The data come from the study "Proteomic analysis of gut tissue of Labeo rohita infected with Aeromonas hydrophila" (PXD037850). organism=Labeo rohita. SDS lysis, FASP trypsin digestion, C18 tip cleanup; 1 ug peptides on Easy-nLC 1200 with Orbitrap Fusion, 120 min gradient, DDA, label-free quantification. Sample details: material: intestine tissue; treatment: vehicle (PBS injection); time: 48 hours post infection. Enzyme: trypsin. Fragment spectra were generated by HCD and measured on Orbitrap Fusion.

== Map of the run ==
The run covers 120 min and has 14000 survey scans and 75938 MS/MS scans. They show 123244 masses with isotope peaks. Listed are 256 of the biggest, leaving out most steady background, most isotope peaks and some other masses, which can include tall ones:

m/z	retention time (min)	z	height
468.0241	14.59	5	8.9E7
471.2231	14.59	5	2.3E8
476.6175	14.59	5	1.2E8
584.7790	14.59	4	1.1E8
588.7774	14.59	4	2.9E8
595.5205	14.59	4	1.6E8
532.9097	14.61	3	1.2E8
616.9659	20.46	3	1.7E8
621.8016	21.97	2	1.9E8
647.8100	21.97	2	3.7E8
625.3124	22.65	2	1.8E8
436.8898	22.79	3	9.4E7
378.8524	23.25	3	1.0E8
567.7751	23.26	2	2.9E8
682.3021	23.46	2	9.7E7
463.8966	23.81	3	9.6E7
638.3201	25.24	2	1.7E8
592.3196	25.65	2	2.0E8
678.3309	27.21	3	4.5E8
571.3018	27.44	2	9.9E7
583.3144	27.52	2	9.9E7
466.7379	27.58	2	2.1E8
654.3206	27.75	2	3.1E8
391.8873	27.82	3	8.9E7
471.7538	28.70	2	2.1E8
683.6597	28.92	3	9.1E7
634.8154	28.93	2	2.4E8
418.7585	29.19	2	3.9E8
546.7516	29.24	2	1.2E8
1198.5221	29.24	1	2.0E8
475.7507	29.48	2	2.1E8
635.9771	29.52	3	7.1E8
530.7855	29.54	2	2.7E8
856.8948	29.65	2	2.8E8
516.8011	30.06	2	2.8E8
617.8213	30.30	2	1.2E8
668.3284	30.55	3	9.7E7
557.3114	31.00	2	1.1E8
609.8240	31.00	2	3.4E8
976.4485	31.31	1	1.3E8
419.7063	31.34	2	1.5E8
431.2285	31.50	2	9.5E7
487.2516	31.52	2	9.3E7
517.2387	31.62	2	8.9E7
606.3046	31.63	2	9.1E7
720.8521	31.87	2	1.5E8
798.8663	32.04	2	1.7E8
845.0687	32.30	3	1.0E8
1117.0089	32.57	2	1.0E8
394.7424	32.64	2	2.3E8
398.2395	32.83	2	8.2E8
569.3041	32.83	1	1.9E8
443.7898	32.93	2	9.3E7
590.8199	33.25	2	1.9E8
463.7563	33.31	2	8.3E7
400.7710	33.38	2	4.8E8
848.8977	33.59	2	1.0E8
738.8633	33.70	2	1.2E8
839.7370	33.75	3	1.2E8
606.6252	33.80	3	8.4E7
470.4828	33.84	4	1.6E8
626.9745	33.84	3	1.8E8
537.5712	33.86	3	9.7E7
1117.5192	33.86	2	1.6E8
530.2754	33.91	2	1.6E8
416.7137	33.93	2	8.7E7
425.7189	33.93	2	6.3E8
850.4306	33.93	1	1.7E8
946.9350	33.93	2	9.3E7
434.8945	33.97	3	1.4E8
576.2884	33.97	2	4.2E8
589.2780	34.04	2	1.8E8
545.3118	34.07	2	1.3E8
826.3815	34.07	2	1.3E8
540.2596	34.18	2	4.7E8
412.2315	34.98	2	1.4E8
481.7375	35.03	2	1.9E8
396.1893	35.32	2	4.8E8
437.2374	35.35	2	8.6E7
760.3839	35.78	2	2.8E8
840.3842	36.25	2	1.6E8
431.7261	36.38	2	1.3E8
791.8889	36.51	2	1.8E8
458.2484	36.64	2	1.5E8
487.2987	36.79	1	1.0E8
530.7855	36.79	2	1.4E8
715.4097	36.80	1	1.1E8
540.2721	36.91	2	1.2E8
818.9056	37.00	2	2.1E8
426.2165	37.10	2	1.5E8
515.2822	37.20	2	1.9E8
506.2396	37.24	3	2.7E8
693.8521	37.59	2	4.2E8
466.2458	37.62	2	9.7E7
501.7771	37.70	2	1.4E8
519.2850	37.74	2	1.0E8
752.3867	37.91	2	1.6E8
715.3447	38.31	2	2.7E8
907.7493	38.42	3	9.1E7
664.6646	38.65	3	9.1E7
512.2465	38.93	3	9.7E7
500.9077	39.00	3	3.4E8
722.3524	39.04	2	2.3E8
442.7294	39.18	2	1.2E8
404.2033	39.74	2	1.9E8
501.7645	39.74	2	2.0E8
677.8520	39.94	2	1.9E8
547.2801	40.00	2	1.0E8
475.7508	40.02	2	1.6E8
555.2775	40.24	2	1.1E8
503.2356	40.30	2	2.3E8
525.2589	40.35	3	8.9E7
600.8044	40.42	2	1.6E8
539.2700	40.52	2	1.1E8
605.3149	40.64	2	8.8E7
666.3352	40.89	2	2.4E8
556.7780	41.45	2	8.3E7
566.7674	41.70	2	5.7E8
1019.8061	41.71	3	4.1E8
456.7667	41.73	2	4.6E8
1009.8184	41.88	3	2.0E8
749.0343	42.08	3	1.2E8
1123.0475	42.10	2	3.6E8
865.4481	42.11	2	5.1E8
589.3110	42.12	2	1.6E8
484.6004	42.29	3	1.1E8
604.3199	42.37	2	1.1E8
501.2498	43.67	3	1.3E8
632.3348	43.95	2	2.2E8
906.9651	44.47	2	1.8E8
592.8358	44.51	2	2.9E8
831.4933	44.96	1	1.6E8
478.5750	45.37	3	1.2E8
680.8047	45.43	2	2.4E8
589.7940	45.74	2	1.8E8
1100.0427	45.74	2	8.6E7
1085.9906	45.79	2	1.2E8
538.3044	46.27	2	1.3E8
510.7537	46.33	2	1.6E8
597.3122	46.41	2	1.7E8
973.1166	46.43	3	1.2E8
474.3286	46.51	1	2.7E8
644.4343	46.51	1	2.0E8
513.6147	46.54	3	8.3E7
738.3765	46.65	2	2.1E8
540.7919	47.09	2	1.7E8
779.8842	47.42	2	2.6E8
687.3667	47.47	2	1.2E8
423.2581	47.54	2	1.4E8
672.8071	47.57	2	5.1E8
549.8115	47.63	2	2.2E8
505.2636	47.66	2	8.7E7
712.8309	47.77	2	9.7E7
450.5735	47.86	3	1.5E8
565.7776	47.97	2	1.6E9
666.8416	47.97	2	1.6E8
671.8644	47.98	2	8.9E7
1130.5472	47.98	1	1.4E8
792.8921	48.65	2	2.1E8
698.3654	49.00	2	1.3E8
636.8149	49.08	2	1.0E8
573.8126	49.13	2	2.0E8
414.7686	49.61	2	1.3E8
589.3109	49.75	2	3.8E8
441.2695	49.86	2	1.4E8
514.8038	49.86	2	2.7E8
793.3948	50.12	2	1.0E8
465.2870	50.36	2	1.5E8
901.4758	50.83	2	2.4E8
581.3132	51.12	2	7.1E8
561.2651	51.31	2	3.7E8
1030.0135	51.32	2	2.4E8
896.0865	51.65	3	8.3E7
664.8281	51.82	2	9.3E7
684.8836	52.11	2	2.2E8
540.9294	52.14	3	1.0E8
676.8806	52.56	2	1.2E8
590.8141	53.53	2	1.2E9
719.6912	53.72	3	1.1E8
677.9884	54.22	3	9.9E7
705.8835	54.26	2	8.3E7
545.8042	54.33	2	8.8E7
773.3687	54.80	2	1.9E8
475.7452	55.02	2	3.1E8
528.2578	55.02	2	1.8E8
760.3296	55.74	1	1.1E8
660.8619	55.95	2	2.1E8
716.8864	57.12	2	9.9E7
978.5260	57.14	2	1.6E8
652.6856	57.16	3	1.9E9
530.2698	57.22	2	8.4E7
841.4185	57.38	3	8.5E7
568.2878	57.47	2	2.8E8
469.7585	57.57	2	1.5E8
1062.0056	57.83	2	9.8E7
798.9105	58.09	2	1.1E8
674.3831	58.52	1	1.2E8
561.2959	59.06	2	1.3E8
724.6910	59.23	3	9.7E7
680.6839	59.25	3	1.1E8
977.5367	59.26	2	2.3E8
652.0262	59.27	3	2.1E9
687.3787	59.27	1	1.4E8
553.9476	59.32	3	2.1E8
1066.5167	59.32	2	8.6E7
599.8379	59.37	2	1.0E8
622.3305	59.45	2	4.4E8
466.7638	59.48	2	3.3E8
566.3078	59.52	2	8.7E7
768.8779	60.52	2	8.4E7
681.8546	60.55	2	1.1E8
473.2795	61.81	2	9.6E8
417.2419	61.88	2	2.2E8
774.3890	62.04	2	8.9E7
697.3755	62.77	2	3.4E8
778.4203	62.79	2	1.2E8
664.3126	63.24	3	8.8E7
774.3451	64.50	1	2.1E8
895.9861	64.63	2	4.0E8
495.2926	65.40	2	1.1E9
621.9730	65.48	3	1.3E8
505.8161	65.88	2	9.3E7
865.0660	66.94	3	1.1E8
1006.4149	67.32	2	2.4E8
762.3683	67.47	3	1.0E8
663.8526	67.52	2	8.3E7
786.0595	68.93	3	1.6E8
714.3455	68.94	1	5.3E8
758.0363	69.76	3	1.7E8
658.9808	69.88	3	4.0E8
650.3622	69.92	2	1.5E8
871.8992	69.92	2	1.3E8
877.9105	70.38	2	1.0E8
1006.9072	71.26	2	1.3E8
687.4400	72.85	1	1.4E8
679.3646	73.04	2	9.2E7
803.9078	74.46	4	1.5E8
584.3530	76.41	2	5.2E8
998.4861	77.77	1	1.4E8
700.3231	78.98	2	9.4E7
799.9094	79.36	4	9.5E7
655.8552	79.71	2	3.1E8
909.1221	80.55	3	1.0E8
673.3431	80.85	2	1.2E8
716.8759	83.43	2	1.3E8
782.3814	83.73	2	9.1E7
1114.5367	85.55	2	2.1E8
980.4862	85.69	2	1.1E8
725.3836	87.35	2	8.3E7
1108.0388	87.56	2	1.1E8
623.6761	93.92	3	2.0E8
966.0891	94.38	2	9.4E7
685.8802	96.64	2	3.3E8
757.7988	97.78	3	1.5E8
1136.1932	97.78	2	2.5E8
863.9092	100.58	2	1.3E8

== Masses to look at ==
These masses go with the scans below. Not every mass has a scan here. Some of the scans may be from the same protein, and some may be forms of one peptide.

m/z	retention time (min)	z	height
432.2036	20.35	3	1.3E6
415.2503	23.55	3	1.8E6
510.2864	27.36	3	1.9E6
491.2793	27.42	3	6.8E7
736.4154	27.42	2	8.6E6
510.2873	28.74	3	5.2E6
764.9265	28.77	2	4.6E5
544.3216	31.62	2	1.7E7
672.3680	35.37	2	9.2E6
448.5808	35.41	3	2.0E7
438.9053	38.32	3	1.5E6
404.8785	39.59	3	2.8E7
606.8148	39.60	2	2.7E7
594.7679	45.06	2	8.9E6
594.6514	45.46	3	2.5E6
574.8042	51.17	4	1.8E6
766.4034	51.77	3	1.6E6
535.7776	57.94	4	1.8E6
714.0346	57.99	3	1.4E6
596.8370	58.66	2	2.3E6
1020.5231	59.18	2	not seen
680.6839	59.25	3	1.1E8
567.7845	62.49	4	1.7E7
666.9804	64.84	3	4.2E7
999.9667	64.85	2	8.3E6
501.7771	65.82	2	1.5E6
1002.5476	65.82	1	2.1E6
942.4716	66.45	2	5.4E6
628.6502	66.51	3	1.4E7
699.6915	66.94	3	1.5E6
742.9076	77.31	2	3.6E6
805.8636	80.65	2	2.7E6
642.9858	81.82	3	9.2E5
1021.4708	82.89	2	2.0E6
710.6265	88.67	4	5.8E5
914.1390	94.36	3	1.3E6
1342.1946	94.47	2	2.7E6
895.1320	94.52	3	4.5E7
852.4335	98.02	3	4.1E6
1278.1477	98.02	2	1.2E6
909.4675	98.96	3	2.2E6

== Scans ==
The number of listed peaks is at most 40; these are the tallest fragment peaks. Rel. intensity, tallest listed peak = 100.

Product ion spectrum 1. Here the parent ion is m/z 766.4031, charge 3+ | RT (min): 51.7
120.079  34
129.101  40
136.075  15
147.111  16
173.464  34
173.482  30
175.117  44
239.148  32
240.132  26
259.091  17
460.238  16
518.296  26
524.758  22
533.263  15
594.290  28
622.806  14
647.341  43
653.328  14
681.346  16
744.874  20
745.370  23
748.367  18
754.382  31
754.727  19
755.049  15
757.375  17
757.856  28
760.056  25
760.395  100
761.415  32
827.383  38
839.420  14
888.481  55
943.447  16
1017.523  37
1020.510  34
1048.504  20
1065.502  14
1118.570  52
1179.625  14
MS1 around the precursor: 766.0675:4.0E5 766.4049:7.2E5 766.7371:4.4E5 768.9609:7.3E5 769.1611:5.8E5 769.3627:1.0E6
Ions assigned:
y(1): 175.12
y(4): 518.30
y(5): 647.34
y(7): 888.48
y(8): 1017.52
y(9): 1118.57
y(12)^2: 745.37
y(17)^2: 1020.51
b(9)^2: 533.26
b(2)-18: 239.15
b(2)-17: 240.13
b(2)-18^2: 120.08
b(9)-17: 1048.50
prec-18^3: 760.06
internal EE: 259.09
prec-18^3 isotope: 760.40
Peptide: QKHTQALEELTEQLEQSKR via the M+1 peak
Confidence in the match: confident
Other possibilities: nothing close

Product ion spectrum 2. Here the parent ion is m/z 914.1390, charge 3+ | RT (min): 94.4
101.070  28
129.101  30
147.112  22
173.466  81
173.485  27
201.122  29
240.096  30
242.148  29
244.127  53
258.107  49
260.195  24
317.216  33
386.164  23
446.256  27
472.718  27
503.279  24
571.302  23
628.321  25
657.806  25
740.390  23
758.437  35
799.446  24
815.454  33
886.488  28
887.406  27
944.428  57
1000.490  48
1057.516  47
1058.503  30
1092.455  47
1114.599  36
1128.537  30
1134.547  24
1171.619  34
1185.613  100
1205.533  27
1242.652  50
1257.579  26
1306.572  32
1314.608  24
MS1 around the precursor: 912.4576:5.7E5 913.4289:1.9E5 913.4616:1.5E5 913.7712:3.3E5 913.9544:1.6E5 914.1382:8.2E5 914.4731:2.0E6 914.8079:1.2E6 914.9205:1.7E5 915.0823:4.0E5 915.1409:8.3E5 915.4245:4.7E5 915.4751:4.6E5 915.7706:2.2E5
Ions assigned:
y(1): 147.11
y(2): 260.20
y(4): 446.26
y(7): 758.44
y(8): 886.49
y(10): 1171.62
y(11): 1242.65
b(5): 571.30
b(8): 887.41
b(9): 1000.49
b(10): 1128.54
b(11): 1257.58
y(1)-18: 129.10
internal QEQ: 386.16
imm(Q): 101.07
Peptide: KLEAESNDLQEQIAD(cam)LQAQIADLK
Confidence in the match: tentative
Other possibilities: (cam)-KLEAESNDLQEQIADLQAQIADLK (doubtful); KLEAESNDLQE(cam)QIADLQAQIADLK (doubtful)
The peaks do not settle the modification site.

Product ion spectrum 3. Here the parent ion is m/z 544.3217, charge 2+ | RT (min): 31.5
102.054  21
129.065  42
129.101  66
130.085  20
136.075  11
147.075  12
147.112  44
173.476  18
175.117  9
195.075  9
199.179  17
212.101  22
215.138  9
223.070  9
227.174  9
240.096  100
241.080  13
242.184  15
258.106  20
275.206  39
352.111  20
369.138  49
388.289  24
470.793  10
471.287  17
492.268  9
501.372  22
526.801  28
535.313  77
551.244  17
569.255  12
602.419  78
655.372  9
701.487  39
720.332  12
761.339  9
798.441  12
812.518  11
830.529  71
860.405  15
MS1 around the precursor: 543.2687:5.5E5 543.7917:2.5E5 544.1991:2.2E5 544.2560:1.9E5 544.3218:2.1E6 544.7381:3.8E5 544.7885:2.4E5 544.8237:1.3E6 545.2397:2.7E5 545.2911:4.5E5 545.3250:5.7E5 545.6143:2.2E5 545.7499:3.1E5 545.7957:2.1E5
Ions assigned:
y(1): 147.11
y(2): 275.21
y(3): 388.29
y(4): 501.37
y(5): 602.42
y(6): 701.49
y(7): 830.53
b(2): 258.11
y(1)-18: 129.10
y(1)-17: 130.09
y(7)-18: 812.52
y(8)-18^2: 470.79
y(8)-17^2: 471.29
b(2)-18: 240.10
b(2)-17: 241.08
b(3)-18: 369.14
b(5)-18: 569.26
a(1): 102.05
prec-18^2: 535.31
internal LL-28: 199.18
internal TL: 215.14
internal LL: 227.17
internal LK: 242.18
Peptide: EQEVTLLKK
Confidence in the match: confident
Other possibilities: nothing close

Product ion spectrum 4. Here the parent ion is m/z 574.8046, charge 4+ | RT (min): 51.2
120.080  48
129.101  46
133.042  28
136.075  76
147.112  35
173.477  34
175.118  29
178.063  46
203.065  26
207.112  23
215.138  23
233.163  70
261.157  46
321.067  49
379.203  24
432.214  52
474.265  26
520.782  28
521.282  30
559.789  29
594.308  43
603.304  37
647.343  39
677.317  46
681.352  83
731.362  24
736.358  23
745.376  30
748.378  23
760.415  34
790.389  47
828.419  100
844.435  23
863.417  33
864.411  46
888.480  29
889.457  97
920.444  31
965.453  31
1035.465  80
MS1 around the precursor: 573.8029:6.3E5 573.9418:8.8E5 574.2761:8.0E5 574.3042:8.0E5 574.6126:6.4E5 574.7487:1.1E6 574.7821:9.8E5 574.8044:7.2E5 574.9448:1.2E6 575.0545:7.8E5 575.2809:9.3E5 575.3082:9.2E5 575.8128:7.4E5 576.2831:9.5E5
Ions assigned:
y(1): 175.12
y(5): 647.34
y(7): 888.48
y(9)^2: 559.79
y(12)^2: 745.38
b(2)-18^2: 120.08
Peptide: QKHTQALEELTEQLEQSKR
Confidence in the match: fairly confident
Other possibilities: nothing close

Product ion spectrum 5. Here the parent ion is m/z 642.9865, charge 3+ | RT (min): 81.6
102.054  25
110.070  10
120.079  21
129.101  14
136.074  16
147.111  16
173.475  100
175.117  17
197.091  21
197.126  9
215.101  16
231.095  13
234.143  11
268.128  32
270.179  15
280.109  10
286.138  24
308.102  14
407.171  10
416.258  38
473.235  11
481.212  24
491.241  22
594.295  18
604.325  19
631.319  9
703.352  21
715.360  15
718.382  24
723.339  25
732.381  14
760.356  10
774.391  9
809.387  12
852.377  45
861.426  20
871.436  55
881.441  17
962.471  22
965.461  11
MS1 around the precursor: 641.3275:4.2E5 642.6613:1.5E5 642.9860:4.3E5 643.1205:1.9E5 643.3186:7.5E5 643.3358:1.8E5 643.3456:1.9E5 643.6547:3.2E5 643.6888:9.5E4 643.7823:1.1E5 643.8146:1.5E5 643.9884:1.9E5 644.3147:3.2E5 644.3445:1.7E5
Ions assigned:
y(1): 147.11
y(2): 234.14
y(4): 491.24
y(5): 604.33
y(6): 732.38
y(7): 861.43
y(8): 962.47
b(4): 481.21
b(5): 594.30
b(6): 723.34
b(7): 852.38
b(8): 965.46
y(1)-18: 129.10
y(4)-18: 473.24
y(6)-17: 715.36
imm(E): 102.05
imm(H): 110.07
Peptide: (carb)-HTQALEELTEQLEQSK
Confidence in the match: leaning
Other possibilities: nothing close

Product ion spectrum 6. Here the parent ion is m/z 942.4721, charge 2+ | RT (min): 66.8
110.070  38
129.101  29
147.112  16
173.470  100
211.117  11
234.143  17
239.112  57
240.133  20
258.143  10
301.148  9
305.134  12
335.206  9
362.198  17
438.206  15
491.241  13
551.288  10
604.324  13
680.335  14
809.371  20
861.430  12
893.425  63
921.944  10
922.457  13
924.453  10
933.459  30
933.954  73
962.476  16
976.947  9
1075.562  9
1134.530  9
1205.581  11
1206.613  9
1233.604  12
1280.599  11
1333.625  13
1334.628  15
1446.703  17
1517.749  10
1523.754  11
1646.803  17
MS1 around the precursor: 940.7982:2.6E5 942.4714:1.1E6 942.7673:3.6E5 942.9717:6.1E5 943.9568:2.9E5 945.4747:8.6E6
Ions assigned:
y(1): 147.11
y(2): 234.14
y(3): 362.20
y(4): 491.24
y(5): 604.32
y(7): 861.43
y(8): 962.48
y(9): 1075.56
y(11): 1333.63
y(12): 1446.70
y(13): 1517.75
b(2): 239.11
b(4): 438.21
b(5): 551.29
b(6): 680.34
b(7): 809.37
b(8): 922.46
b(11): 1280.60
y(1)-18: 129.10
b(10)-18: 1134.53
a(2): 211.12
prec-18^2: 933.46
prec-17^2: 933.95
internal TQA: 301.15
imm(H): 110.07
y(11) isotope: 1334.63
Peptide: HTQALEELTEQLEQSK
Confidence in the match: confident
Other possibilities: nothing close

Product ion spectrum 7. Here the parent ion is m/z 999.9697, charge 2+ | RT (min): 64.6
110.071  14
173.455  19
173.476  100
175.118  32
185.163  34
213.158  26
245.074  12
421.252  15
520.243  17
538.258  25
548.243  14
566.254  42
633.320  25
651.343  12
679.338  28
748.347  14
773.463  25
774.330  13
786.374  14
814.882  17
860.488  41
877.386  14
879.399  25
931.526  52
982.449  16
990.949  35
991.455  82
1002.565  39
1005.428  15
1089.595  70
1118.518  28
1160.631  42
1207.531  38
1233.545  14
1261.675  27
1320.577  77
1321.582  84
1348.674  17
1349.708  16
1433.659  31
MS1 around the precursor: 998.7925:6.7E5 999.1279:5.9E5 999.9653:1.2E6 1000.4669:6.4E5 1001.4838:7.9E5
Ions assigned:
y(1): 175.12
y(4): 520.24
y(5): 633.32
y(6): 748.35
y(7): 877.39
y(8): 1005.43
y(9): 1118.52
y(10): 1233.55
y(11): 1320.58
y(12): 1433.66
b(5): 566.25
b(6): 679.34
b(5)-18: 548.24
a(5): 538.26
a(6): 651.34
prec-18^2: 990.95
prec-17^2: 991.46
imm(H): 110.07
y(11) isotope: 1321.58
Peptide: ELEGHISDLQEDLESER
Confidence in the match: confident
Other possibilities: nothing close

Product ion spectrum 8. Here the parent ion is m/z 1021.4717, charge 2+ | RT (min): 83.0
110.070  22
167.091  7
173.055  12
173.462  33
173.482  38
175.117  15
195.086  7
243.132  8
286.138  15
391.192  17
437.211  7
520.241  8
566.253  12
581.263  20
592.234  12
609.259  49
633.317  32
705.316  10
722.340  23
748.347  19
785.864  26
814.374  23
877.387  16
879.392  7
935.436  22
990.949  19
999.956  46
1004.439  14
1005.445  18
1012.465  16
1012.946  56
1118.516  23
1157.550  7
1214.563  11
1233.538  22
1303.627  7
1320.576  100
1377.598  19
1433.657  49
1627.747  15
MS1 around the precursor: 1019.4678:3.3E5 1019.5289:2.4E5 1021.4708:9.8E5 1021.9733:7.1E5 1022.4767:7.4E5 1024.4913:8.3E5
Compared with scan 7, this peptide measures about 43.00 Da heavier. Recurring here: scan 7's y(5), y(6), y(7), y(8), y(9), y(10), y(11) and y(12). Moved by the same mass: scan 7's b(5) to 609.26, b(6) to 722.34.
Ions assigned:
y(1): 175.12
y(3): 391.19
y(4): 520.24
y(5): 633.32
y(6): 748.35
y(7): 877.39
y(8): 1005.45
y(9): 1118.52
y(10): 1233.54
y(11): 1320.58
y(12): 1433.66
y(13)^2: 785.86
y(14): 1627.75
y(14)^2: 814.37
y(16)^2: 935.44
b(1): 173.06
b(2): 286.14
b(5): 609.26
b(6): 722.34
b(12)^2: 705.32
a(5): 581.26
prec-18^2: 1012.47
prec-17^2: 1012.95
internal GH-28: 167.09
internal GH: 195.09
internal LE: 243.13
internal LEGH: 437.21
imm(H): 110.07
Peptide: (carb)-ELEGHISDLQEDLESER
Confidence in the match: fairly confident
Other possibilities: nothing close

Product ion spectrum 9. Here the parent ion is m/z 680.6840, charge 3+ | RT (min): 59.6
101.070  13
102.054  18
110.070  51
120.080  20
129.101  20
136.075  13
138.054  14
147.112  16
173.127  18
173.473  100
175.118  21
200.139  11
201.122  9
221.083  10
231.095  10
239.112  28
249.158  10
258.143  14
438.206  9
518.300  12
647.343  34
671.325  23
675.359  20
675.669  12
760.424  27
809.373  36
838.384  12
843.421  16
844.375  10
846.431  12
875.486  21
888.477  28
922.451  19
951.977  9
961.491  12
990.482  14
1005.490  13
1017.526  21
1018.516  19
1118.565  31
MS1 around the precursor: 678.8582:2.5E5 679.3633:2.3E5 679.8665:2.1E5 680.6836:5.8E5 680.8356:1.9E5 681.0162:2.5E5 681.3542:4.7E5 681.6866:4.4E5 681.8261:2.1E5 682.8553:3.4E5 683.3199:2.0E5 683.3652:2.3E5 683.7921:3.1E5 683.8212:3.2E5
Relative to scan 6, the neutral mass is about 156.10 Da heavier. Recurring here: that scan's b(2), b(4), b(7) and b(8). Moved by the same mass: that scan's y(3) to 518.30 (y(4) here), y(4) to 647.34 (y(5) here), y(5) to 760.42 (y(6) here), y(7) to 1017.53 (y(8) here), y(8) to 1118.57 (y(9) here).
Ions assigned:
y(1): 175.12
y(4): 518.30
y(5): 647.34
y(6): 760.42
y(7): 888.48
y(8): 1017.53
y(9): 1118.57
y(16)^2: 951.98
b(2): 239.11
b(4): 438.21
b(7): 809.37
b(8): 922.45
b(9)-18: 1005.49
internal TE: 231.10
imm(Q): 101.07
imm(E): 102.05
imm(H): 110.07
Peptide: HTQALEELTEQLEQSKR
Confidence in the match: confident
Other possibilities: nothing close

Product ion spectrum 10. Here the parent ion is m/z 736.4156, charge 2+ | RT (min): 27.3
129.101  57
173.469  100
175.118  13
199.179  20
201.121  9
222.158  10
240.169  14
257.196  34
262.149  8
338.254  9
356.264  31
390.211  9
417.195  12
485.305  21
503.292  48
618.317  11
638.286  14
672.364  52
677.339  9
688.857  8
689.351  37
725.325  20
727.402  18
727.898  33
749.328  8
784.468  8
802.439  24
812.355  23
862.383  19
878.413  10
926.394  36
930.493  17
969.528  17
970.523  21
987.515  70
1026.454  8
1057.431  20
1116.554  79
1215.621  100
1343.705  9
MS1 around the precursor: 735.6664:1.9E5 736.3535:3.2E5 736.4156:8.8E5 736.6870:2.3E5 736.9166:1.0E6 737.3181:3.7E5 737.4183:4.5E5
Ions assigned:
y(1): 175.12
y(2): 262.15
y(3): 390.21
y(4): 503.29
y(5): 618.32
y(6): 689.35
y(7): 802.44
y(8): 930.49
y(9): 987.52
y(10): 1116.55
y(11): 1215.62
y(12): 1343.71
y(12)^2: 672.36
b(2): 257.20
b(3): 356.26
b(4): 485.31
b(9): 969.53
b(2)-17: 240.17
b(3)-18: 338.25
prec-18^2: 727.40
prec-17^2: 727.90
b(9) isotope: 970.52
Peptide: KKVEGQLADLQSR
Confidence in the match: confident
Other possibilities: nothing close
Probable second peptide in the scan: LSSEMNSSSASM(ox)AR, 2+, precursor 737.32. Ions: b(2) 201.12, b(4) 417.20, y(6) 638.29, y(7) 725.33, y(8) 812.36, y(9) 926.39, y(10) 1057.43

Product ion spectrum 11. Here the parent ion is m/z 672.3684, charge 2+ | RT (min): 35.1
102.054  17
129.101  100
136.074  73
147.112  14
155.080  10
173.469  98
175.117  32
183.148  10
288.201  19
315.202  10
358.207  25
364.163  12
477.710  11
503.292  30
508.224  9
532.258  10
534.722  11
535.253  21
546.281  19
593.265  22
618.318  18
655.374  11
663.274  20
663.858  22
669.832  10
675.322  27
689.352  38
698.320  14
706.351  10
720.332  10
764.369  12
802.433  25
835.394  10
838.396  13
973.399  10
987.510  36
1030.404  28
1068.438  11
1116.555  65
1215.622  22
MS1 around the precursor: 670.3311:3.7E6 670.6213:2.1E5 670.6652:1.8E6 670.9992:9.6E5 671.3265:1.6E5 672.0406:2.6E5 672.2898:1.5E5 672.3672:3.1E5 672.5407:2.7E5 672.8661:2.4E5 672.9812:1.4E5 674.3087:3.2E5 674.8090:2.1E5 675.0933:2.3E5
Compared with scan 10, this peptide measures about 128.09 Da lighter. Recurring here: that scan's y(1), y(4), y(5), y(6), y(7), y(9), y(10) and y(11).
Ions assigned:
y(1): 175.12
y(4): 503.29
y(5): 618.32
y(6): 689.35
y(7): 802.43
y(9): 987.51
y(10): 1116.56
y(11): 1215.62
b(6): 655.37
prec-17^2: 663.86
imm(E): 102.05
Peptide: KVEGQLADLQSR
Confidence in the match: confident
Other possibilities: nothing close

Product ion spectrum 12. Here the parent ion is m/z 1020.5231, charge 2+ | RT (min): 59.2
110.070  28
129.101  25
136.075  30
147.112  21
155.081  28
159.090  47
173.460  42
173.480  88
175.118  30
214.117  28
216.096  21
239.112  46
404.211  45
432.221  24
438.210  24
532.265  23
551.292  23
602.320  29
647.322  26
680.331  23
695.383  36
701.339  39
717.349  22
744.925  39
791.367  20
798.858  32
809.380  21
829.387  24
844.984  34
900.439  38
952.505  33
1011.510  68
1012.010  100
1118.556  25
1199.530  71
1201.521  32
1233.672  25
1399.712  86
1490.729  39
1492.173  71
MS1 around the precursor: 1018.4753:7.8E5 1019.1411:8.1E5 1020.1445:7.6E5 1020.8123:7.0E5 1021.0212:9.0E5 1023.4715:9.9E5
Same neutral mass as scan 9, at another charge and at about the same time. The peaks in common include scan 9's b(2), b(4), b(7) and y(1).
Ions assigned:
y(1): 175.12
b(2): 239.11
b(4): 438.21
b(5): 551.29
b(6): 680.33
b(7): 809.38
b(7)-18: 791.37
prec-18^2: 1011.51
prec-17^2: 1012.01
imm(H): 110.07
Peptide: HTQALEELTEQLEQSKR
Confidence in the match: fairly confident
Other possibilities: nothing close

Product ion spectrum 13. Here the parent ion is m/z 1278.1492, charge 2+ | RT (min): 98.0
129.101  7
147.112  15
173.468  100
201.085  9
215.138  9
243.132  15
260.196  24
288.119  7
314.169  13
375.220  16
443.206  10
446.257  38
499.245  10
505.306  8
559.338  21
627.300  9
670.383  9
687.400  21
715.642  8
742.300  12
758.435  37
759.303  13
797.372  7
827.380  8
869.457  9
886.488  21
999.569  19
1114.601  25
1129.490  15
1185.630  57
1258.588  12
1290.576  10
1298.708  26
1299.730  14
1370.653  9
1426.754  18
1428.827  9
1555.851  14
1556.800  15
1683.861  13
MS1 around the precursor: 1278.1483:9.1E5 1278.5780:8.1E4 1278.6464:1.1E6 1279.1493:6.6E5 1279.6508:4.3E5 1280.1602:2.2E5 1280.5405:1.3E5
Ions assigned:
y(1): 147.11
y(2): 260.20
y(3): 375.22
y(4): 446.26
y(5): 559.34
y(6): 687.40
y(7): 758.44
y(8): 886.49
y(9): 999.57
y(10): 1114.60
y(11): 1185.63
y(12): 1298.71
y(13): 1426.75
y(14): 1555.85
y(15): 1683.86
b(2): 243.13
b(3): 314.17
b(4): 443.21
b(7): 759.30
b(10): 1129.49
b(12): 1370.65
y(1)-18: 129.10
y(6)-17: 670.38
y(8)-17: 869.46
a(2): 215.14
internal EA: 201.09
internal LQEQ: 499.25
Peptide: LEAESNDLQEQIADLQAQIADLK
Confidence in the match: confident
Other possibilities: nothing close

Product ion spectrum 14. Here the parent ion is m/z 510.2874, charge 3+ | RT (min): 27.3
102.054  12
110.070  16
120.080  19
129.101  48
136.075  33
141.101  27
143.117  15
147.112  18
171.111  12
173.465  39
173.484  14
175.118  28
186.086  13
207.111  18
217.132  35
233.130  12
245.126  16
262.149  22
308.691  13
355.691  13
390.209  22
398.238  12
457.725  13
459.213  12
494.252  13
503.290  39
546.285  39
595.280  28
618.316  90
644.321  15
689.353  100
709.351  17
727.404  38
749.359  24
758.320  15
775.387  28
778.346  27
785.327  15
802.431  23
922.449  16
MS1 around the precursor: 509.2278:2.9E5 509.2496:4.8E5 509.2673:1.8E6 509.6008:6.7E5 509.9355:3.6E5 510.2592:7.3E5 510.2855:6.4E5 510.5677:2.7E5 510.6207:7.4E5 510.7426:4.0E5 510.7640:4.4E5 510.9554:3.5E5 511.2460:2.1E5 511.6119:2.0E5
Ions assigned:
y(1): 175.12
y(2): 262.15
y(3): 390.21
y(4): 503.29
y(5): 618.32
y(6): 689.35
y(7): 802.43
b(2)^2: 129.10
b(6): 727.40
y(2)-17: 245.13
b(6)-17^2: 355.69
internal GQ: 186.09
Peptide: KKVE(cam)GQLADLQSR
Confidence in the match: doubtful
Other possibilities: KK(cam)VEGQLADLQSR (doubtful); (cam)-KKVEGQLADLQSR (doubtful)
The peaks do not settle the modification site.

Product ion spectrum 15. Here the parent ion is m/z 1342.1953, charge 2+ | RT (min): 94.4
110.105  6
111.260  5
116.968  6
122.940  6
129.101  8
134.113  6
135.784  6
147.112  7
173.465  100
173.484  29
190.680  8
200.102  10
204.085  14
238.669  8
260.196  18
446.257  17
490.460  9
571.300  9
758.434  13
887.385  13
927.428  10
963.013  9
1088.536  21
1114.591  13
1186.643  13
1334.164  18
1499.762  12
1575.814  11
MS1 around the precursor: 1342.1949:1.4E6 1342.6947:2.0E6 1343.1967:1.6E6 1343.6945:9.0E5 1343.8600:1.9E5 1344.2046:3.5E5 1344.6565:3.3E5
Relative to scan 13, the neutral mass is about 128.09 Da heavier. Recurring here: scan 13's y(1), y(2), y(4), y(7) and y(10). Shifted by that mass: scan 13's b(4) to 571.30 (b(5) here), b(7) to 887.39 (b(8) here).
Ions assigned:
y(1): 147.11
y(2): 260.20
y(4): 446.26
y(7): 758.43
y(10): 1114.59
b(5): 571.30
b(8): 887.39
y(1)-18: 129.10
Peptide: KLEAESNDLQEQIADLQAQIADLK
Confidence in the match: fairly confident
Other possibilities: nothing close

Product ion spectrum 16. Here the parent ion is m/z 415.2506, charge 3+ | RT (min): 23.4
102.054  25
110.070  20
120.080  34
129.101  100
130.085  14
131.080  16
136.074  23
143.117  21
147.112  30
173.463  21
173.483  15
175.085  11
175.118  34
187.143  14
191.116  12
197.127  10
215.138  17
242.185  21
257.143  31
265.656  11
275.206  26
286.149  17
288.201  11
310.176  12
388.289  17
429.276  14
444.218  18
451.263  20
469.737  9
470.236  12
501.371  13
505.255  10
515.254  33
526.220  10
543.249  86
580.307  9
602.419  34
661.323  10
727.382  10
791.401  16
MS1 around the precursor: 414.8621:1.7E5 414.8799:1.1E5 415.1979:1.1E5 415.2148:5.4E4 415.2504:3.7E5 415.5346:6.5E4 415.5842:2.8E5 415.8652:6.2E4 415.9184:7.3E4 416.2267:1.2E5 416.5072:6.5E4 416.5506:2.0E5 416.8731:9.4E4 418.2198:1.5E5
Compared with scan 3, this peptide measures about 156.10 Da heavier. Shared peaks include that scan's y(1), y(2), y(3), y(4) and y(5).
Ions assigned:
y(1): 147.11
y(2): 275.21
y(3): 388.29
y(4): 501.37
y(5): 602.42
b(2): 286.15
b(4): 543.25
y(1)-18: 129.10
y(1)-17: 130.09
b(4)-17: 526.22
a(4): 515.25
imm(E): 102.05
Peptide: REQEVTLLKK
Confidence in the match: confident
Other possibilities: nothing close

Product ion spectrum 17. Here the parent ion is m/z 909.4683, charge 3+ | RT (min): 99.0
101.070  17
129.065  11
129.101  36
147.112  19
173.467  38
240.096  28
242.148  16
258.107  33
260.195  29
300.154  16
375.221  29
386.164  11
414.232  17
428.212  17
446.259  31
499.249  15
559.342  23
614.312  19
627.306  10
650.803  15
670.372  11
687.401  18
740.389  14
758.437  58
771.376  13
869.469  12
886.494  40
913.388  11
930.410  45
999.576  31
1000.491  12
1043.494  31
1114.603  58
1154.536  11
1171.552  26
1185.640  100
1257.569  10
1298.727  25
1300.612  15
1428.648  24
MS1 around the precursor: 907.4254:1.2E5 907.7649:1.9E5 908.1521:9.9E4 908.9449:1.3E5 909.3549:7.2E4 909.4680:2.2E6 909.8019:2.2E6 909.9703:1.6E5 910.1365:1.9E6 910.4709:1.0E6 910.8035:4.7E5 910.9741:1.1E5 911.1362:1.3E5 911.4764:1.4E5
Ions assigned:
y(1): 147.11
y(2): 260.20
y(3): 375.22
y(4): 446.26
y(5): 559.34
y(6): 687.40
y(7): 758.44
y(8): 886.49
y(9): 999.58
y(10): 1114.60
y(11): 1185.64
y(12): 1298.73
b(3): 414.23
b(5): 614.31
b(8): 930.41
b(9): 1043.49
b(10): 1171.55
b(11)^2: 650.80
b(12): 1428.65
b(13)^2: 771.38
y(1)-18: 129.10
y(6)-17: 670.37
y(8)-17: 869.47
b(8)-17: 913.39
b(10)-17: 1154.54
internal QE-18: 240.10
internal LQ: 242.15
internal QE: 258.11
internal IAD: 300.15
internal QEQ: 386.16
internal QIAD: 428.21
internal LQEQ: 499.25
imm(Q): 101.07
Peptide: (carb)-KLEAESNDLQEQIADLQAQIADLK
Confidence in the match: doubtful
Other possibilities: nothing close

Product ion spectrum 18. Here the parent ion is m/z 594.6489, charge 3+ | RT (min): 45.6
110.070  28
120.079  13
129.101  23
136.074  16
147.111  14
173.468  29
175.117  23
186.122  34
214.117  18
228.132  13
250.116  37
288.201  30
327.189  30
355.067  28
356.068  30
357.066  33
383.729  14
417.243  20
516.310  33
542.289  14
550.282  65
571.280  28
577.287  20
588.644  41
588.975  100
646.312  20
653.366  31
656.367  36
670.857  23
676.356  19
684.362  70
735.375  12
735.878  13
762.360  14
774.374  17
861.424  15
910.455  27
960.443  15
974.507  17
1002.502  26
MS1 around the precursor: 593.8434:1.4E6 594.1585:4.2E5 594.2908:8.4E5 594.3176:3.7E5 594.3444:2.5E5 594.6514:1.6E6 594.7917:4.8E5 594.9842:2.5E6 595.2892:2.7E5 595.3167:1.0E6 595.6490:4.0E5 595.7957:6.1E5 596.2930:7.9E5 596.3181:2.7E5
Ions assigned:
y(1): 175.12
y(2): 288.20
y(3): 417.24
y(4): 516.31
y(5): 653.37
y(5)^2: 327.19
y(6)^2: 383.73
y(9)^2: 542.29
y(11)^2: 670.86
y(12)^2: 735.38
prec-18^3: 588.64
prec-17^3: 588.98
imm(H): 110.07
y(12)^2 isotope: 735.88
Peptide: QALEKETSELHVEIR
Confidence in the match: confident
Other possibilities: nothing close

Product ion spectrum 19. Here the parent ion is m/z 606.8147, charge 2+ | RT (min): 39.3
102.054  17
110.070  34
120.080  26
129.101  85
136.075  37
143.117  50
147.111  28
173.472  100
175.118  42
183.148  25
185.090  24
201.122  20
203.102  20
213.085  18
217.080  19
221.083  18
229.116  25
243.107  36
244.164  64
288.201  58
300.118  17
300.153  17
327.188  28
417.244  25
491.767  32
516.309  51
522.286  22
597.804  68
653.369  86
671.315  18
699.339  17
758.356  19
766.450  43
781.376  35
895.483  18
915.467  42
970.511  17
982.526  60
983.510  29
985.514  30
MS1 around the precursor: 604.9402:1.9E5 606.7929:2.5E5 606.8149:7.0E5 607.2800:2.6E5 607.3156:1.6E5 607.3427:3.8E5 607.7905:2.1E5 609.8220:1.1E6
Compared with scan 18, the neutral mass is about 569.31 Da lighter. The peaks in common include scan 18's y(1), y(2), y(3), y(4), y(5) and y(5)^2.
Ions assigned:
y(1): 175.12
y(2): 288.20
y(3): 417.24
y(4): 516.31
y(5): 653.37
y(5)^2: 327.19
y(6): 766.45
y(8): 982.53
y(8)^2: 491.77
b(2)-18: 213.09
b(3)-18: 300.12
a(1): 102.05
a(2): 203.10
prec-18^2: 597.80
internal VE-28: 201.12
internal SE: 217.08
internal VE: 229.12
imm(H): 110.07
Peptide: ETSELHVEIR
Confidence in the match: confident
Other possibilities: nothing close

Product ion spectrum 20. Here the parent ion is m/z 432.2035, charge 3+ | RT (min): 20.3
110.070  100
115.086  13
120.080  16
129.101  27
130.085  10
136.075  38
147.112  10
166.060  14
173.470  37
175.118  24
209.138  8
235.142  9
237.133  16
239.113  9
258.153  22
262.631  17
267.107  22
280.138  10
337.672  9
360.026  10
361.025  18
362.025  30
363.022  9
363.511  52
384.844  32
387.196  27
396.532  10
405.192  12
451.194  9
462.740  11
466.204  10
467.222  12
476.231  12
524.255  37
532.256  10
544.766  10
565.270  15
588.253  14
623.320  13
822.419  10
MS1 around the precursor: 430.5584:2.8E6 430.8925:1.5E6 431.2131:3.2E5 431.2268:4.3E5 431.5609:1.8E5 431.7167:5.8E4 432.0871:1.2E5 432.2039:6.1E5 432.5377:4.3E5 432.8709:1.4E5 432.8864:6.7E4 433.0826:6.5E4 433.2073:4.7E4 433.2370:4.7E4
Ions assigned: none made
Peptide: none found

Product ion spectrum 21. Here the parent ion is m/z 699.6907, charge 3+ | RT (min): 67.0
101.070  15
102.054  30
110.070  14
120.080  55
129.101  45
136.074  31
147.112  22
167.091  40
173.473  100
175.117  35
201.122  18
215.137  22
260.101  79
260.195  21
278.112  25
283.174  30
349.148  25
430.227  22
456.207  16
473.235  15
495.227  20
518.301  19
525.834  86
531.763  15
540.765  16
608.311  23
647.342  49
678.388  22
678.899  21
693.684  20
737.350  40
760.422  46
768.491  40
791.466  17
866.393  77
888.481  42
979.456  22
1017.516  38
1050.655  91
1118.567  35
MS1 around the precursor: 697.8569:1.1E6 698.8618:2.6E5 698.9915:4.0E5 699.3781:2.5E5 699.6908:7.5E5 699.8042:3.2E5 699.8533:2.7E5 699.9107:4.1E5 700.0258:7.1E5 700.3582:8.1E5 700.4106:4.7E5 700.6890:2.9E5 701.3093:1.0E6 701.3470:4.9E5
Ions assigned:
y(1): 175.12
y(4): 518.30
y(5): 647.34
y(6): 760.42
y(7): 888.48
y(8): 1017.52
y(9): 1118.57
b(4): 495.23
b(5): 608.31
b(6): 737.35
b(7): 866.39
b(9)^2: 540.77
b(9)-18^2: 531.76
a(1): 167.09
prec-18^3: 693.68
internal EQSK: 473.24
imm(Q): 101.07
imm(E): 102.05
imm(H): 110.07
Peptide: H(cam)TQALEELTEQLEQSKR
Confidence in the match: tentative
Other possibilities: (cam)-HTQALEELTEQLEQSKR (doubtful)
The peaks do not settle the modification site.

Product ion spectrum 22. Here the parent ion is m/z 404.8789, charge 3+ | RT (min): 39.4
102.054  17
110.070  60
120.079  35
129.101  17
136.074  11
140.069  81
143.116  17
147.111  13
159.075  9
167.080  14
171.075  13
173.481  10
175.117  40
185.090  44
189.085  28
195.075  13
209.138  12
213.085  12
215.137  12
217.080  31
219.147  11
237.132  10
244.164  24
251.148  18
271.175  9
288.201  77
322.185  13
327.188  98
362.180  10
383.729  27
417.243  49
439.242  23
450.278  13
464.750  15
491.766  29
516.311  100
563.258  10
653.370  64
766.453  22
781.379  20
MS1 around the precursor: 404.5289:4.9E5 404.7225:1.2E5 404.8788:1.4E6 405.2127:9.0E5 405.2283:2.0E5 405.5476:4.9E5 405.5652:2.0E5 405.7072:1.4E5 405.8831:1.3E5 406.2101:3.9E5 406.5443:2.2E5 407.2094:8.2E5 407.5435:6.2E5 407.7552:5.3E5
Same neutral mass as scan 19, at another charge and at about the same time. Recurring here: scan 19's y(1), y(2), y(3), y(4), y(5), y(5)^2, y(6) and y(8)^2.
Ions assigned:
y(1): 175.12
y(2): 288.20
y(3): 417.24
y(4): 516.31
y(5): 653.37
y(5)^2: 327.19
y(6): 766.45
y(6)^2: 383.73
y(8)^2: 491.77
y(2)-17: 271.18
y(7)-18^2: 439.24
b(2)-18: 213.09
a(1): 102.05
internal TS-18: 171.08
internal TS: 189.09
internal HV-28: 209.14
internal SE: 217.08
internal HV: 237.13
internal LH: 251.15
imm(H): 110.07
Peptide: ETSELHVEIR
Confidence in the match: confident
Other possibilities: nothing close

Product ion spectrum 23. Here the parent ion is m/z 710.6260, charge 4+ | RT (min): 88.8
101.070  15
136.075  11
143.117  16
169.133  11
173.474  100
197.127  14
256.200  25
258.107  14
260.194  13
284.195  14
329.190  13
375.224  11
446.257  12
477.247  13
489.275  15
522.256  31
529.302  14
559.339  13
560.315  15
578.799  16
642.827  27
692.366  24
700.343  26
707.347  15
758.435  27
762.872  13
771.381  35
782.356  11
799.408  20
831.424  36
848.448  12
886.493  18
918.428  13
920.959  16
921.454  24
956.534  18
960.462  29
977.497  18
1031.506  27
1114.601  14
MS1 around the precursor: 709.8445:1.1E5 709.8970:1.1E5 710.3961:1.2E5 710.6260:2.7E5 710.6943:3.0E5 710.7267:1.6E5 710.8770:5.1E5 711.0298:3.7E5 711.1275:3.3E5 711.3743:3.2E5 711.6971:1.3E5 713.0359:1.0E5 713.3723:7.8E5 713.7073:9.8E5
Against scan 15, the neutral mass is about 156.10 Da heavier. Shared peaks include that scan's y(2), y(4), y(7) and y(10).
Ions assigned:
y(2): 260.19
y(3): 375.22
y(4): 446.26
y(5): 559.34
y(7): 758.44
y(8): 886.49
y(10): 1114.60
b(9)^2: 522.26
b(10)^2: 578.80
b(11)^2: 642.83
b(12)^2: 707.35
b(13)^2: 771.38
b(16)^2: 920.96
b(17)^2: 977.50
imm(Q): 101.07
b(16)^2 isotope: 921.45
Peptide: RKLEAESNDLQEQIADLQAQIADLK
Confidence in the match: confident
Other possibilities: nothing close
Probable second peptide in the scan: ELDKPFLLPVEGVYSIPGR, 3+, precursor 710.40. Ions: y(3) 329.19, y(5) 529.30, y(6) 692.37, b(8) 956.53

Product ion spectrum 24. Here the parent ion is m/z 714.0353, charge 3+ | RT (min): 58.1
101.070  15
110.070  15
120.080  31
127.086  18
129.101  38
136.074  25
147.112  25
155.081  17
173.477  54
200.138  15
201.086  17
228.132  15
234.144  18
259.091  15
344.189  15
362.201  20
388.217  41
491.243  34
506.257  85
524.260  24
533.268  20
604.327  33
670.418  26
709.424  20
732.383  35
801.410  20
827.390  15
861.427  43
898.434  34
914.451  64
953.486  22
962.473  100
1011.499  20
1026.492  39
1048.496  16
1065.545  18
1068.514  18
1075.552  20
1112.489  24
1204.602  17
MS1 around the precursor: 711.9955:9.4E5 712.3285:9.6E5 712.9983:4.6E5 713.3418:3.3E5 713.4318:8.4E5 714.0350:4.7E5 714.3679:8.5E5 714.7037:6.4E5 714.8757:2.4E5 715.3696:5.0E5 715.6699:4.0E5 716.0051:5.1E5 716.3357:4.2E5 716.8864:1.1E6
Compared with scan 6, this peptide measures about 256.15 Da heavier. Recurring here: scan 6's y(1), y(2), y(3), y(4), y(5), y(7), y(8) and y(9).
Ions assigned:
y(1): 147.11
y(2): 234.14
y(3): 362.20
y(4): 491.24
y(5): 604.33
y(6): 732.38
y(7): 861.43
y(8): 962.47
y(9): 1075.55
y(10): 1204.60
b(9)^2: 533.27
y(1)-18: 129.10
y(3)-18: 344.19
b(2)-18^2: 120.08
b(9)-17: 1048.50
b(9)-18^2: 524.26
a(1): 101.07
internal EE: 259.09
imm(H): 110.07
Peptide: QKHTQALEELTEQLEQSK
Confidence in the match: confident
Other possibilities: nothing close

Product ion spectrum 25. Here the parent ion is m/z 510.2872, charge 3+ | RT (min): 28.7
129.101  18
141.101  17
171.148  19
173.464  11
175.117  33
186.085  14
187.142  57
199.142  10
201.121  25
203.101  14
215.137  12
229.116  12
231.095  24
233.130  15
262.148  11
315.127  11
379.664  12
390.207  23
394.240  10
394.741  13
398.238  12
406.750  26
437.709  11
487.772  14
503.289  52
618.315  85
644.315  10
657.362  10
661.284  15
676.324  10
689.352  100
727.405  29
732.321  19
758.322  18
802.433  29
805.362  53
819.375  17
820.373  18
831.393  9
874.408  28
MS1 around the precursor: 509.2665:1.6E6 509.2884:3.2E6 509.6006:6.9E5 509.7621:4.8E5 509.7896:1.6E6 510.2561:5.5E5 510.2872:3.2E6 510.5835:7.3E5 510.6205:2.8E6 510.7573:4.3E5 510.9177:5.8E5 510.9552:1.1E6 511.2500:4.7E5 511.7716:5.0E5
Ions assigned:
y(1): 175.12
y(2): 262.15
y(3): 390.21
y(4): 503.29
y(5): 618.32
y(6): 689.35
y(7): 802.43
b(2)^2: 129.10
b(6): 727.41
internal GQ: 186.09
internal DL-28: 201.12
internal DL: 229.12
Peptide: KKVE(cam)GQLADLQSR
Confidence in the match: doubtful
Other possibilities: KK(cam)VEGQLADLQSR (doubtful); (cam)-KKVEGQLADLQSR (doubtful)
The peaks do not settle the modification site.

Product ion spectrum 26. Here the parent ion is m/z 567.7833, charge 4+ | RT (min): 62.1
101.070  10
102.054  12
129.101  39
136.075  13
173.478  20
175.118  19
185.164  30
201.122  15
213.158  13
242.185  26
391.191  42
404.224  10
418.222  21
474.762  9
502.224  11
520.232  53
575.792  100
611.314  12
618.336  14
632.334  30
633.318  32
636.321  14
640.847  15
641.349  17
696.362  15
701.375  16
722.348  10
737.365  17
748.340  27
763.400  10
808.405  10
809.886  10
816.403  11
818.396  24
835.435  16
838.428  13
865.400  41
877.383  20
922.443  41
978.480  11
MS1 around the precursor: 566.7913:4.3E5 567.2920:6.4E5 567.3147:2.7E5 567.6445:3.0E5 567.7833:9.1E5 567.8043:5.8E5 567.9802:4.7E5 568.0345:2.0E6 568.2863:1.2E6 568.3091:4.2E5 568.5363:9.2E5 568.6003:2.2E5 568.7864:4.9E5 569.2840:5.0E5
Compared with scan 7, the neutral mass is about 269.18 Da heavier. Recurring here: scan 7's y(1), y(4), y(5), y(6) and y(7). Moved by the same mass: scan 7's b(5) to 835.44 (b(7) here).
Ions assigned:
y(1): 175.12
y(3): 391.19
y(4): 520.23
y(5): 633.32
y(6): 748.34
y(7): 877.38
b(7): 835.44
b(7)^2: 418.22
b(8)^2: 474.76
b(10)^2: 575.79
b(11)^2: 632.33
b(12)^2: 696.36
b(14)^2: 818.40
y(4)-18: 502.22
b(14)-17^2: 809.89
internal IS: 201.12
imm(Q): 101.07
imm(E): 102.05
Peptide: IRELEGHISDLQEDLESER
Confidence in the match: confident
Other possibilities: nothing close

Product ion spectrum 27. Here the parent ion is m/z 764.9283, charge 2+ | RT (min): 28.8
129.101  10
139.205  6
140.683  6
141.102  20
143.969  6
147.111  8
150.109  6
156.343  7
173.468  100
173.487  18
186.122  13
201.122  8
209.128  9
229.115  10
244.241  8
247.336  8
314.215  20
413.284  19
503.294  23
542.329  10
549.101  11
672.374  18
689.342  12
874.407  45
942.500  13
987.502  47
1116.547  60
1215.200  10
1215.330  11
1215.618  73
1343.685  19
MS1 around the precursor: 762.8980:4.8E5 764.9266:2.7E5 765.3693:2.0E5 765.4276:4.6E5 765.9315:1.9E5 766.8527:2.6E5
Ions assigned:
y(4): 503.29
y(6): 689.34
y(9): 987.50
y(10): 1116.55
y(11): 1215.62
y(12)^2: 672.37
b(1): 186.12
b(2): 314.22
b(3): 413.28
b(4): 542.33
internal VE-28: 201.12
internal VE: 229.12
Peptide: (cam)-KKVEGQLADLQSR
Confidence in the match: tentative
Other possibilities: nothing close

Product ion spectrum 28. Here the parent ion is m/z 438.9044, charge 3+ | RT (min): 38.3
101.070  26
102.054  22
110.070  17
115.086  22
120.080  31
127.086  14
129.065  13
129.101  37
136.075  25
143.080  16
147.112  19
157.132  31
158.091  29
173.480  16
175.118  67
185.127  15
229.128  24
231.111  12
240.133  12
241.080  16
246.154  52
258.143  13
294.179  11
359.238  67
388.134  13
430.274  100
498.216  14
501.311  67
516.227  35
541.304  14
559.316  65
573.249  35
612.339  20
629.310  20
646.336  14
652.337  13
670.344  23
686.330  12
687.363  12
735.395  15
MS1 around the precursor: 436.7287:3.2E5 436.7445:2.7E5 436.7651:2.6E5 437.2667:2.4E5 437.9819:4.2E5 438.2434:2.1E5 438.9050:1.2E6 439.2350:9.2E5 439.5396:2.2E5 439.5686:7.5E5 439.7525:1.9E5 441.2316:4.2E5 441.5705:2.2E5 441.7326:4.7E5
Ions assigned:
y(1): 175.12
y(2): 246.15
y(3): 359.24
y(4): 430.27
y(5): 501.31
b(2): 258.14
b(4): 573.25
b(5): 686.33
y(1)-17: 158.09
y(2)-17: 229.13
y(6)-17: 612.34
b(2)-18: 240.13
internal AA-28: 115.09
internal AA: 143.08
internal AL-28: 157.13
internal AL: 185.13
imm(Q): 101.07
imm(E): 102.05
Peptide: KEEE(cam)LQAALAR
Confidence in the match: doubtful
Other possibilities: KEE(cam)ELQAALAR (doubtful)
The peaks do not settle the modification site.

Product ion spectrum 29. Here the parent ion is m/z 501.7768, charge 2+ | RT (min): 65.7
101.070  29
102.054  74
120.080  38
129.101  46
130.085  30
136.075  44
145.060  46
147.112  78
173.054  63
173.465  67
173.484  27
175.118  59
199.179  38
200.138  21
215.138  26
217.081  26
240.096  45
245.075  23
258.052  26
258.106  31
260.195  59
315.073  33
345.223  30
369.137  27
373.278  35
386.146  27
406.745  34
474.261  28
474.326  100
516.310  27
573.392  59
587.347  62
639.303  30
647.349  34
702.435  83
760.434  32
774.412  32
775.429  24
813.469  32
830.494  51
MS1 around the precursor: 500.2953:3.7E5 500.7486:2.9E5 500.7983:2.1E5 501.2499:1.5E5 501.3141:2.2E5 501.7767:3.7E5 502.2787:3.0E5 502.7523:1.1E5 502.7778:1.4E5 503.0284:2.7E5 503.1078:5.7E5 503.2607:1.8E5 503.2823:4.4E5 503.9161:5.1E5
Ions assigned:
y(1): 147.11
y(2): 260.20
y(3): 373.28
y(4): 474.33
y(5): 573.39
y(6): 702.44
y(7): 830.49
b(1): 173.05
y(1)-18: 129.10
y(1)-17: 130.09
y(7)-17: 813.47
y(7)-18^2: 406.75
a(1): 145.06
imm(Q): 101.07
imm(E): 102.05
Peptide: (carb)-EQEVTLLK
Confidence in the match: fairly confident
Other possibilities: nothing close

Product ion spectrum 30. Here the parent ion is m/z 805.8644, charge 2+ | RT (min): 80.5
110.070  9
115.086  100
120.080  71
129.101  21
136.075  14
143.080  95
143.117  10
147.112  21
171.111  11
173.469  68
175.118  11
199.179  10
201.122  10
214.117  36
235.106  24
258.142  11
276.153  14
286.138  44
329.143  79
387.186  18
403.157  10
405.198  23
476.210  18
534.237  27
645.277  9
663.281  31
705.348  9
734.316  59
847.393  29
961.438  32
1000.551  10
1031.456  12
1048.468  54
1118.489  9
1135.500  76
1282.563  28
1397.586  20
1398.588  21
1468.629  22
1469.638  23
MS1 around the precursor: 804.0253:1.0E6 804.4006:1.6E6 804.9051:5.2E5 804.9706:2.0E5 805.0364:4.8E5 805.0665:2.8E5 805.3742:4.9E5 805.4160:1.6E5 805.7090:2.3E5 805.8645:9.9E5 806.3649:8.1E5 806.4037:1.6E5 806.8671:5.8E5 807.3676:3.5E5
Ions assigned:
y(1): 147.11
y(2): 276.15
y(3): 405.20
y(4): 534.24
y(5): 663.28
y(6): 734.32
y(7): 847.39
y(8): 961.44
y(9): 1048.47
y(10): 1135.50
y(11): 1282.56
y(12): 1397.59
y(13): 1468.63
b(1): 143.08
b(2): 214.12
b(3): 329.14
b(4): 476.21
y(1)-18: 129.10
y(2)-18: 258.14
y(3)-18: 387.19
y(9)-17: 1031.46
y(10)-17: 1118.49
a(1): 115.09
internal FS: 235.11
imm(F): 120.08
y(12) isotope: 1398.59
y(13) isotope: 1469.64
Peptide: (carb)-VADFSSNLAEEEEK
Confidence in the match: fairly confident
Other possibilities: nothing close

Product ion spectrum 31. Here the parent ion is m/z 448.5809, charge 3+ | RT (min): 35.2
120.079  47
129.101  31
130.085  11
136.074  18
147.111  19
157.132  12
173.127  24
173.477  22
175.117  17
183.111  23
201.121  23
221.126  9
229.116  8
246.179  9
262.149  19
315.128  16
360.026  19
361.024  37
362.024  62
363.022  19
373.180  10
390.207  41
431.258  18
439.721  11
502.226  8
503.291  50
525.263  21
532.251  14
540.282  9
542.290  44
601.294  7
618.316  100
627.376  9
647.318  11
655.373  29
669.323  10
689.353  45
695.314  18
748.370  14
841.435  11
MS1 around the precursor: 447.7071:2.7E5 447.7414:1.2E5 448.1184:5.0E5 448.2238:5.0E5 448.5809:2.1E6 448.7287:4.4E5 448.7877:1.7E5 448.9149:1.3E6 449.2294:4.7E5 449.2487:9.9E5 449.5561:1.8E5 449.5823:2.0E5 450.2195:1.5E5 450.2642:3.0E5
The same neutral mass as scan 11, in a different charge state and at about the same time. Shared peaks include that scan's b(6), y(1), y(4), y(5) and y(6).
Ions assigned:
y(1): 175.12
y(2): 262.15
y(3): 390.21
y(4): 503.29
y(5): 618.32
y(6): 689.35
b(5): 542.29
b(6): 655.37
b(8): 841.44
y(3)-17: 373.18
y(5)-17: 601.29
b(5)-17: 525.26
a(6): 627.38
internal VE-28: 201.12
internal VE: 229.12
internal EGQ: 315.13
Peptide: KVEGQLADLQSR
Confidence in the match: confident
Other possibilities: nothing close

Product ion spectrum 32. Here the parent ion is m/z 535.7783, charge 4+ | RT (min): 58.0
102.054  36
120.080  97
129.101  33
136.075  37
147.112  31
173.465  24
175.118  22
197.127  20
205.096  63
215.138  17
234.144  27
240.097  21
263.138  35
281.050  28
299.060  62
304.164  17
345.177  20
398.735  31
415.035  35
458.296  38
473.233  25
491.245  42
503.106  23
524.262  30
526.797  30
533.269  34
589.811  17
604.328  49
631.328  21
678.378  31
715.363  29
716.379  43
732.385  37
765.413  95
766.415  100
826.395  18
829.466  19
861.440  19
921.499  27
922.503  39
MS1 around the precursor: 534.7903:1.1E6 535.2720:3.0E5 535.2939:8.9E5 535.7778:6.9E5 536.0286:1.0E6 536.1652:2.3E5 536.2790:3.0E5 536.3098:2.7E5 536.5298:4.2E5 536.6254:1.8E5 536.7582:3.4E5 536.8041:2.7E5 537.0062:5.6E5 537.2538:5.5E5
Same neutral mass as scan 24, in a different charge state and at about the same time. Recurring here: that scan's b(9)^2, y(1), y(2), y(4), y(5) and y(6).
Ions assigned:
y(1): 147.11
y(2): 234.14
y(4): 491.25
y(5): 604.33
y(6): 732.39
b(9)^2: 533.27
b(10)^2: 589.81
y(1)-18: 129.10
y(3)-17: 345.18
y(4)-18: 473.23
y(6)-17: 715.36
b(2)-18^2: 120.08
b(9)-18^2: 524.26
b(11)-18^2: 631.33
imm(E): 102.05
Peptide: QKHTQALEELTEQLEQSK
Confidence in the match: fairly confident
Other possibilities: nothing close
Probable second peptide in the scan: FGVSGYPTLK, 2+, precursor 534.79. Ions: b(2) 205.10, b(3) 304.16, y(4) 458.30, y(6) 678.38, y(7) 765.41, y(9) 921.50

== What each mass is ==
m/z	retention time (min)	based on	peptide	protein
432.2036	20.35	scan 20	unknown	-
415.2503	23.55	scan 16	REQEVTLLKK	Myosin-11-like isoform X1 (A0A498NNZ3)
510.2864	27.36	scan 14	KKVE(cam)GQLADLQSR (only a guess)	Myosin-11-like isoform X1 (A0A498NNZ3), if the peptide is right
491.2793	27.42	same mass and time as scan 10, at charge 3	KKVEGQLADLQSR	Myosin-11-like isoform X1 (A0A498NNZ3)
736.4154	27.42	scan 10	KKVEGQLADLQSR	Myosin-11-like isoform X1 (A0A498NNZ3)
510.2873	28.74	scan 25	KKVE(cam)GQLADLQSR (only a guess)	Myosin-11-like isoform X1 (A0A498NNZ3), if the peptide is right
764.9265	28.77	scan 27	(cam)-KKVEGQLADLQSR (only a guess)	Myosin-11-like isoform X1 (A0A498NNZ3), if the peptide is right
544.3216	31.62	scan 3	EQEVTLLKK	Myosin-11-like isoform X1 (A0A498NNZ3)
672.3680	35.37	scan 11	KVEGQLADLQSR	Myosin-11-like isoform X1 (A0A498NNZ3)
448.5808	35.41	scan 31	KVEGQLADLQSR	Myosin-11-like isoform X1 (A0A498NNZ3)
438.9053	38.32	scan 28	KEEE(cam)LQAALAR (only a guess)	Myosin-11-like isoform X1 (A0A498NNZ3), if the peptide is right
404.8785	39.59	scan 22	ETSELHVEIR	Myosin-11-like isoform X1 (A0A498NNZ3)
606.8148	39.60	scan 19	ETSELHVEIR	Myosin-11-like isoform X1 (A0A498NNZ3)
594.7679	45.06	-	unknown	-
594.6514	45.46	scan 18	QALEKETSELHVEIR	Myosin-11-like isoform X1 (A0A498NNZ3)
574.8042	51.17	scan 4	QKHTQALEELTEQLEQSKR	Myosin-11-like isoform X1 (A0A498NNZ3)
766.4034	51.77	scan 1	QKHTQALEELTEQLEQSKR via the M+1 peak	Myosin-11-like isoform X1 (A0A498NNZ3)
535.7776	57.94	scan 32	QKHTQALEELTEQLEQSK	Myosin-11-like isoform X1 (A0A498NNZ3)
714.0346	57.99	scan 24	QKHTQALEELTEQLEQSK	Myosin-11-like isoform X1 (A0A498NNZ3)
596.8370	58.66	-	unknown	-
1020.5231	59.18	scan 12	HTQALEELTEQLEQSKR	Myosin-11-like isoform X1 (A0A498NNZ3)
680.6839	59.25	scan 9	HTQALEELTEQLEQSKR	Myosin-11-like isoform X1 (A0A498NNZ3)
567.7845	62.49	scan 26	IRELEGHISDLQEDLESER	Myosin-11-like isoform X1 (A0A498NNZ3)
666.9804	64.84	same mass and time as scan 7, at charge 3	ELEGHISDLQEDLESER	Myosin-11-like isoform X1 (A0A498NNZ3)
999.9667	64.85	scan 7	ELEGHISDLQEDLESER	Myosin-11-like isoform X1 (A0A498NNZ3)
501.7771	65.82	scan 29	(carb)-EQEVTLLK	Myosin-11-like isoform X1 (A0A498NNZ3)
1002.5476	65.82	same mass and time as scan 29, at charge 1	(carb)-EQEVTLLK	Myosin-11-like isoform X1 (A0A498NNZ3)
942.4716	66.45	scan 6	HTQALEELTEQLEQSK	Myosin-11-like isoform X1 (A0A498NNZ3)
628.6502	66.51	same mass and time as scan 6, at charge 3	HTQALEELTEQLEQSK	Myosin-11-like isoform X1 (A0A498NNZ3)
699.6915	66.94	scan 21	H(cam)TQALEELTEQLEQSKR (only a guess)	Myosin-11-like isoform X1 (A0A498NNZ3), if the peptide is right
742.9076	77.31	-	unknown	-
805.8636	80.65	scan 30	(carb)-VADFSSNLAEEEEK	Myosin-11-like isoform X1 (A0A498NNZ3)
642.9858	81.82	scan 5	(carb)-HTQALEELTEQLEQSK (uncertain)	Myosin-11-like isoform X1 (A0A498NNZ3), if the peptide is right
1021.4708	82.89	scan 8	(carb)-ELEGHISDLQEDLESER	Myosin-11-like isoform X1 (A0A498NNZ3)
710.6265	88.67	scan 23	RKLEAESNDLQEQIADLQAQIADLK	Myosin-11-like isoform X1 (A0A498NNZ3)
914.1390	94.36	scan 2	KLEAESNDLQEQIAD(cam)LQAQIADLK (only a guess)	Myosin-11-like isoform X1 (A0A498NNZ3), if the peptide is right
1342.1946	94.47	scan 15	KLEAESNDLQEQIADLQAQIADLK	Myosin-11-like isoform X1 (A0A498NNZ3)
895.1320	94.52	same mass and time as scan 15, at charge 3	KLEAESNDLQEQIADLQAQIADLK	Myosin-11-like isoform X1 (A0A498NNZ3)
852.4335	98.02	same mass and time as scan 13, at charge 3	LEAESNDLQEQIADLQAQIADLK	Myosin-11-like isoform X1 (A0A498NNZ3)
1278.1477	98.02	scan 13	LEAESNDLQEQIADLQAQIADLK	Myosin-11-like isoform X1 (A0A498NNZ3)
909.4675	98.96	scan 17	(carb)-KLEAESNDLQEQIADLQAQIADLK (only a guess)	Myosin-11-like isoform X1 (A0A498NNZ3), if the peptide is right

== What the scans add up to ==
- Scans 1, 3, 4, 6, 7, 8, 9, 10, 11, 12, 13, 15, 16, 18, 19, 22, 23, 24, 26, 29, 30, 31 and 32: 17 peptides of Myosin-11-like isoform X1 (ROHU_015601, A0A498NNZ3). These scans cover residues 884-897, 934-958, 989-1007, 1048-1057, 1075-1093, 1103-1117 and 1131-1143 of its 1816 residues. Scans 2, 5, 14, 17, 21, 25, 27 and 28 may belong here too.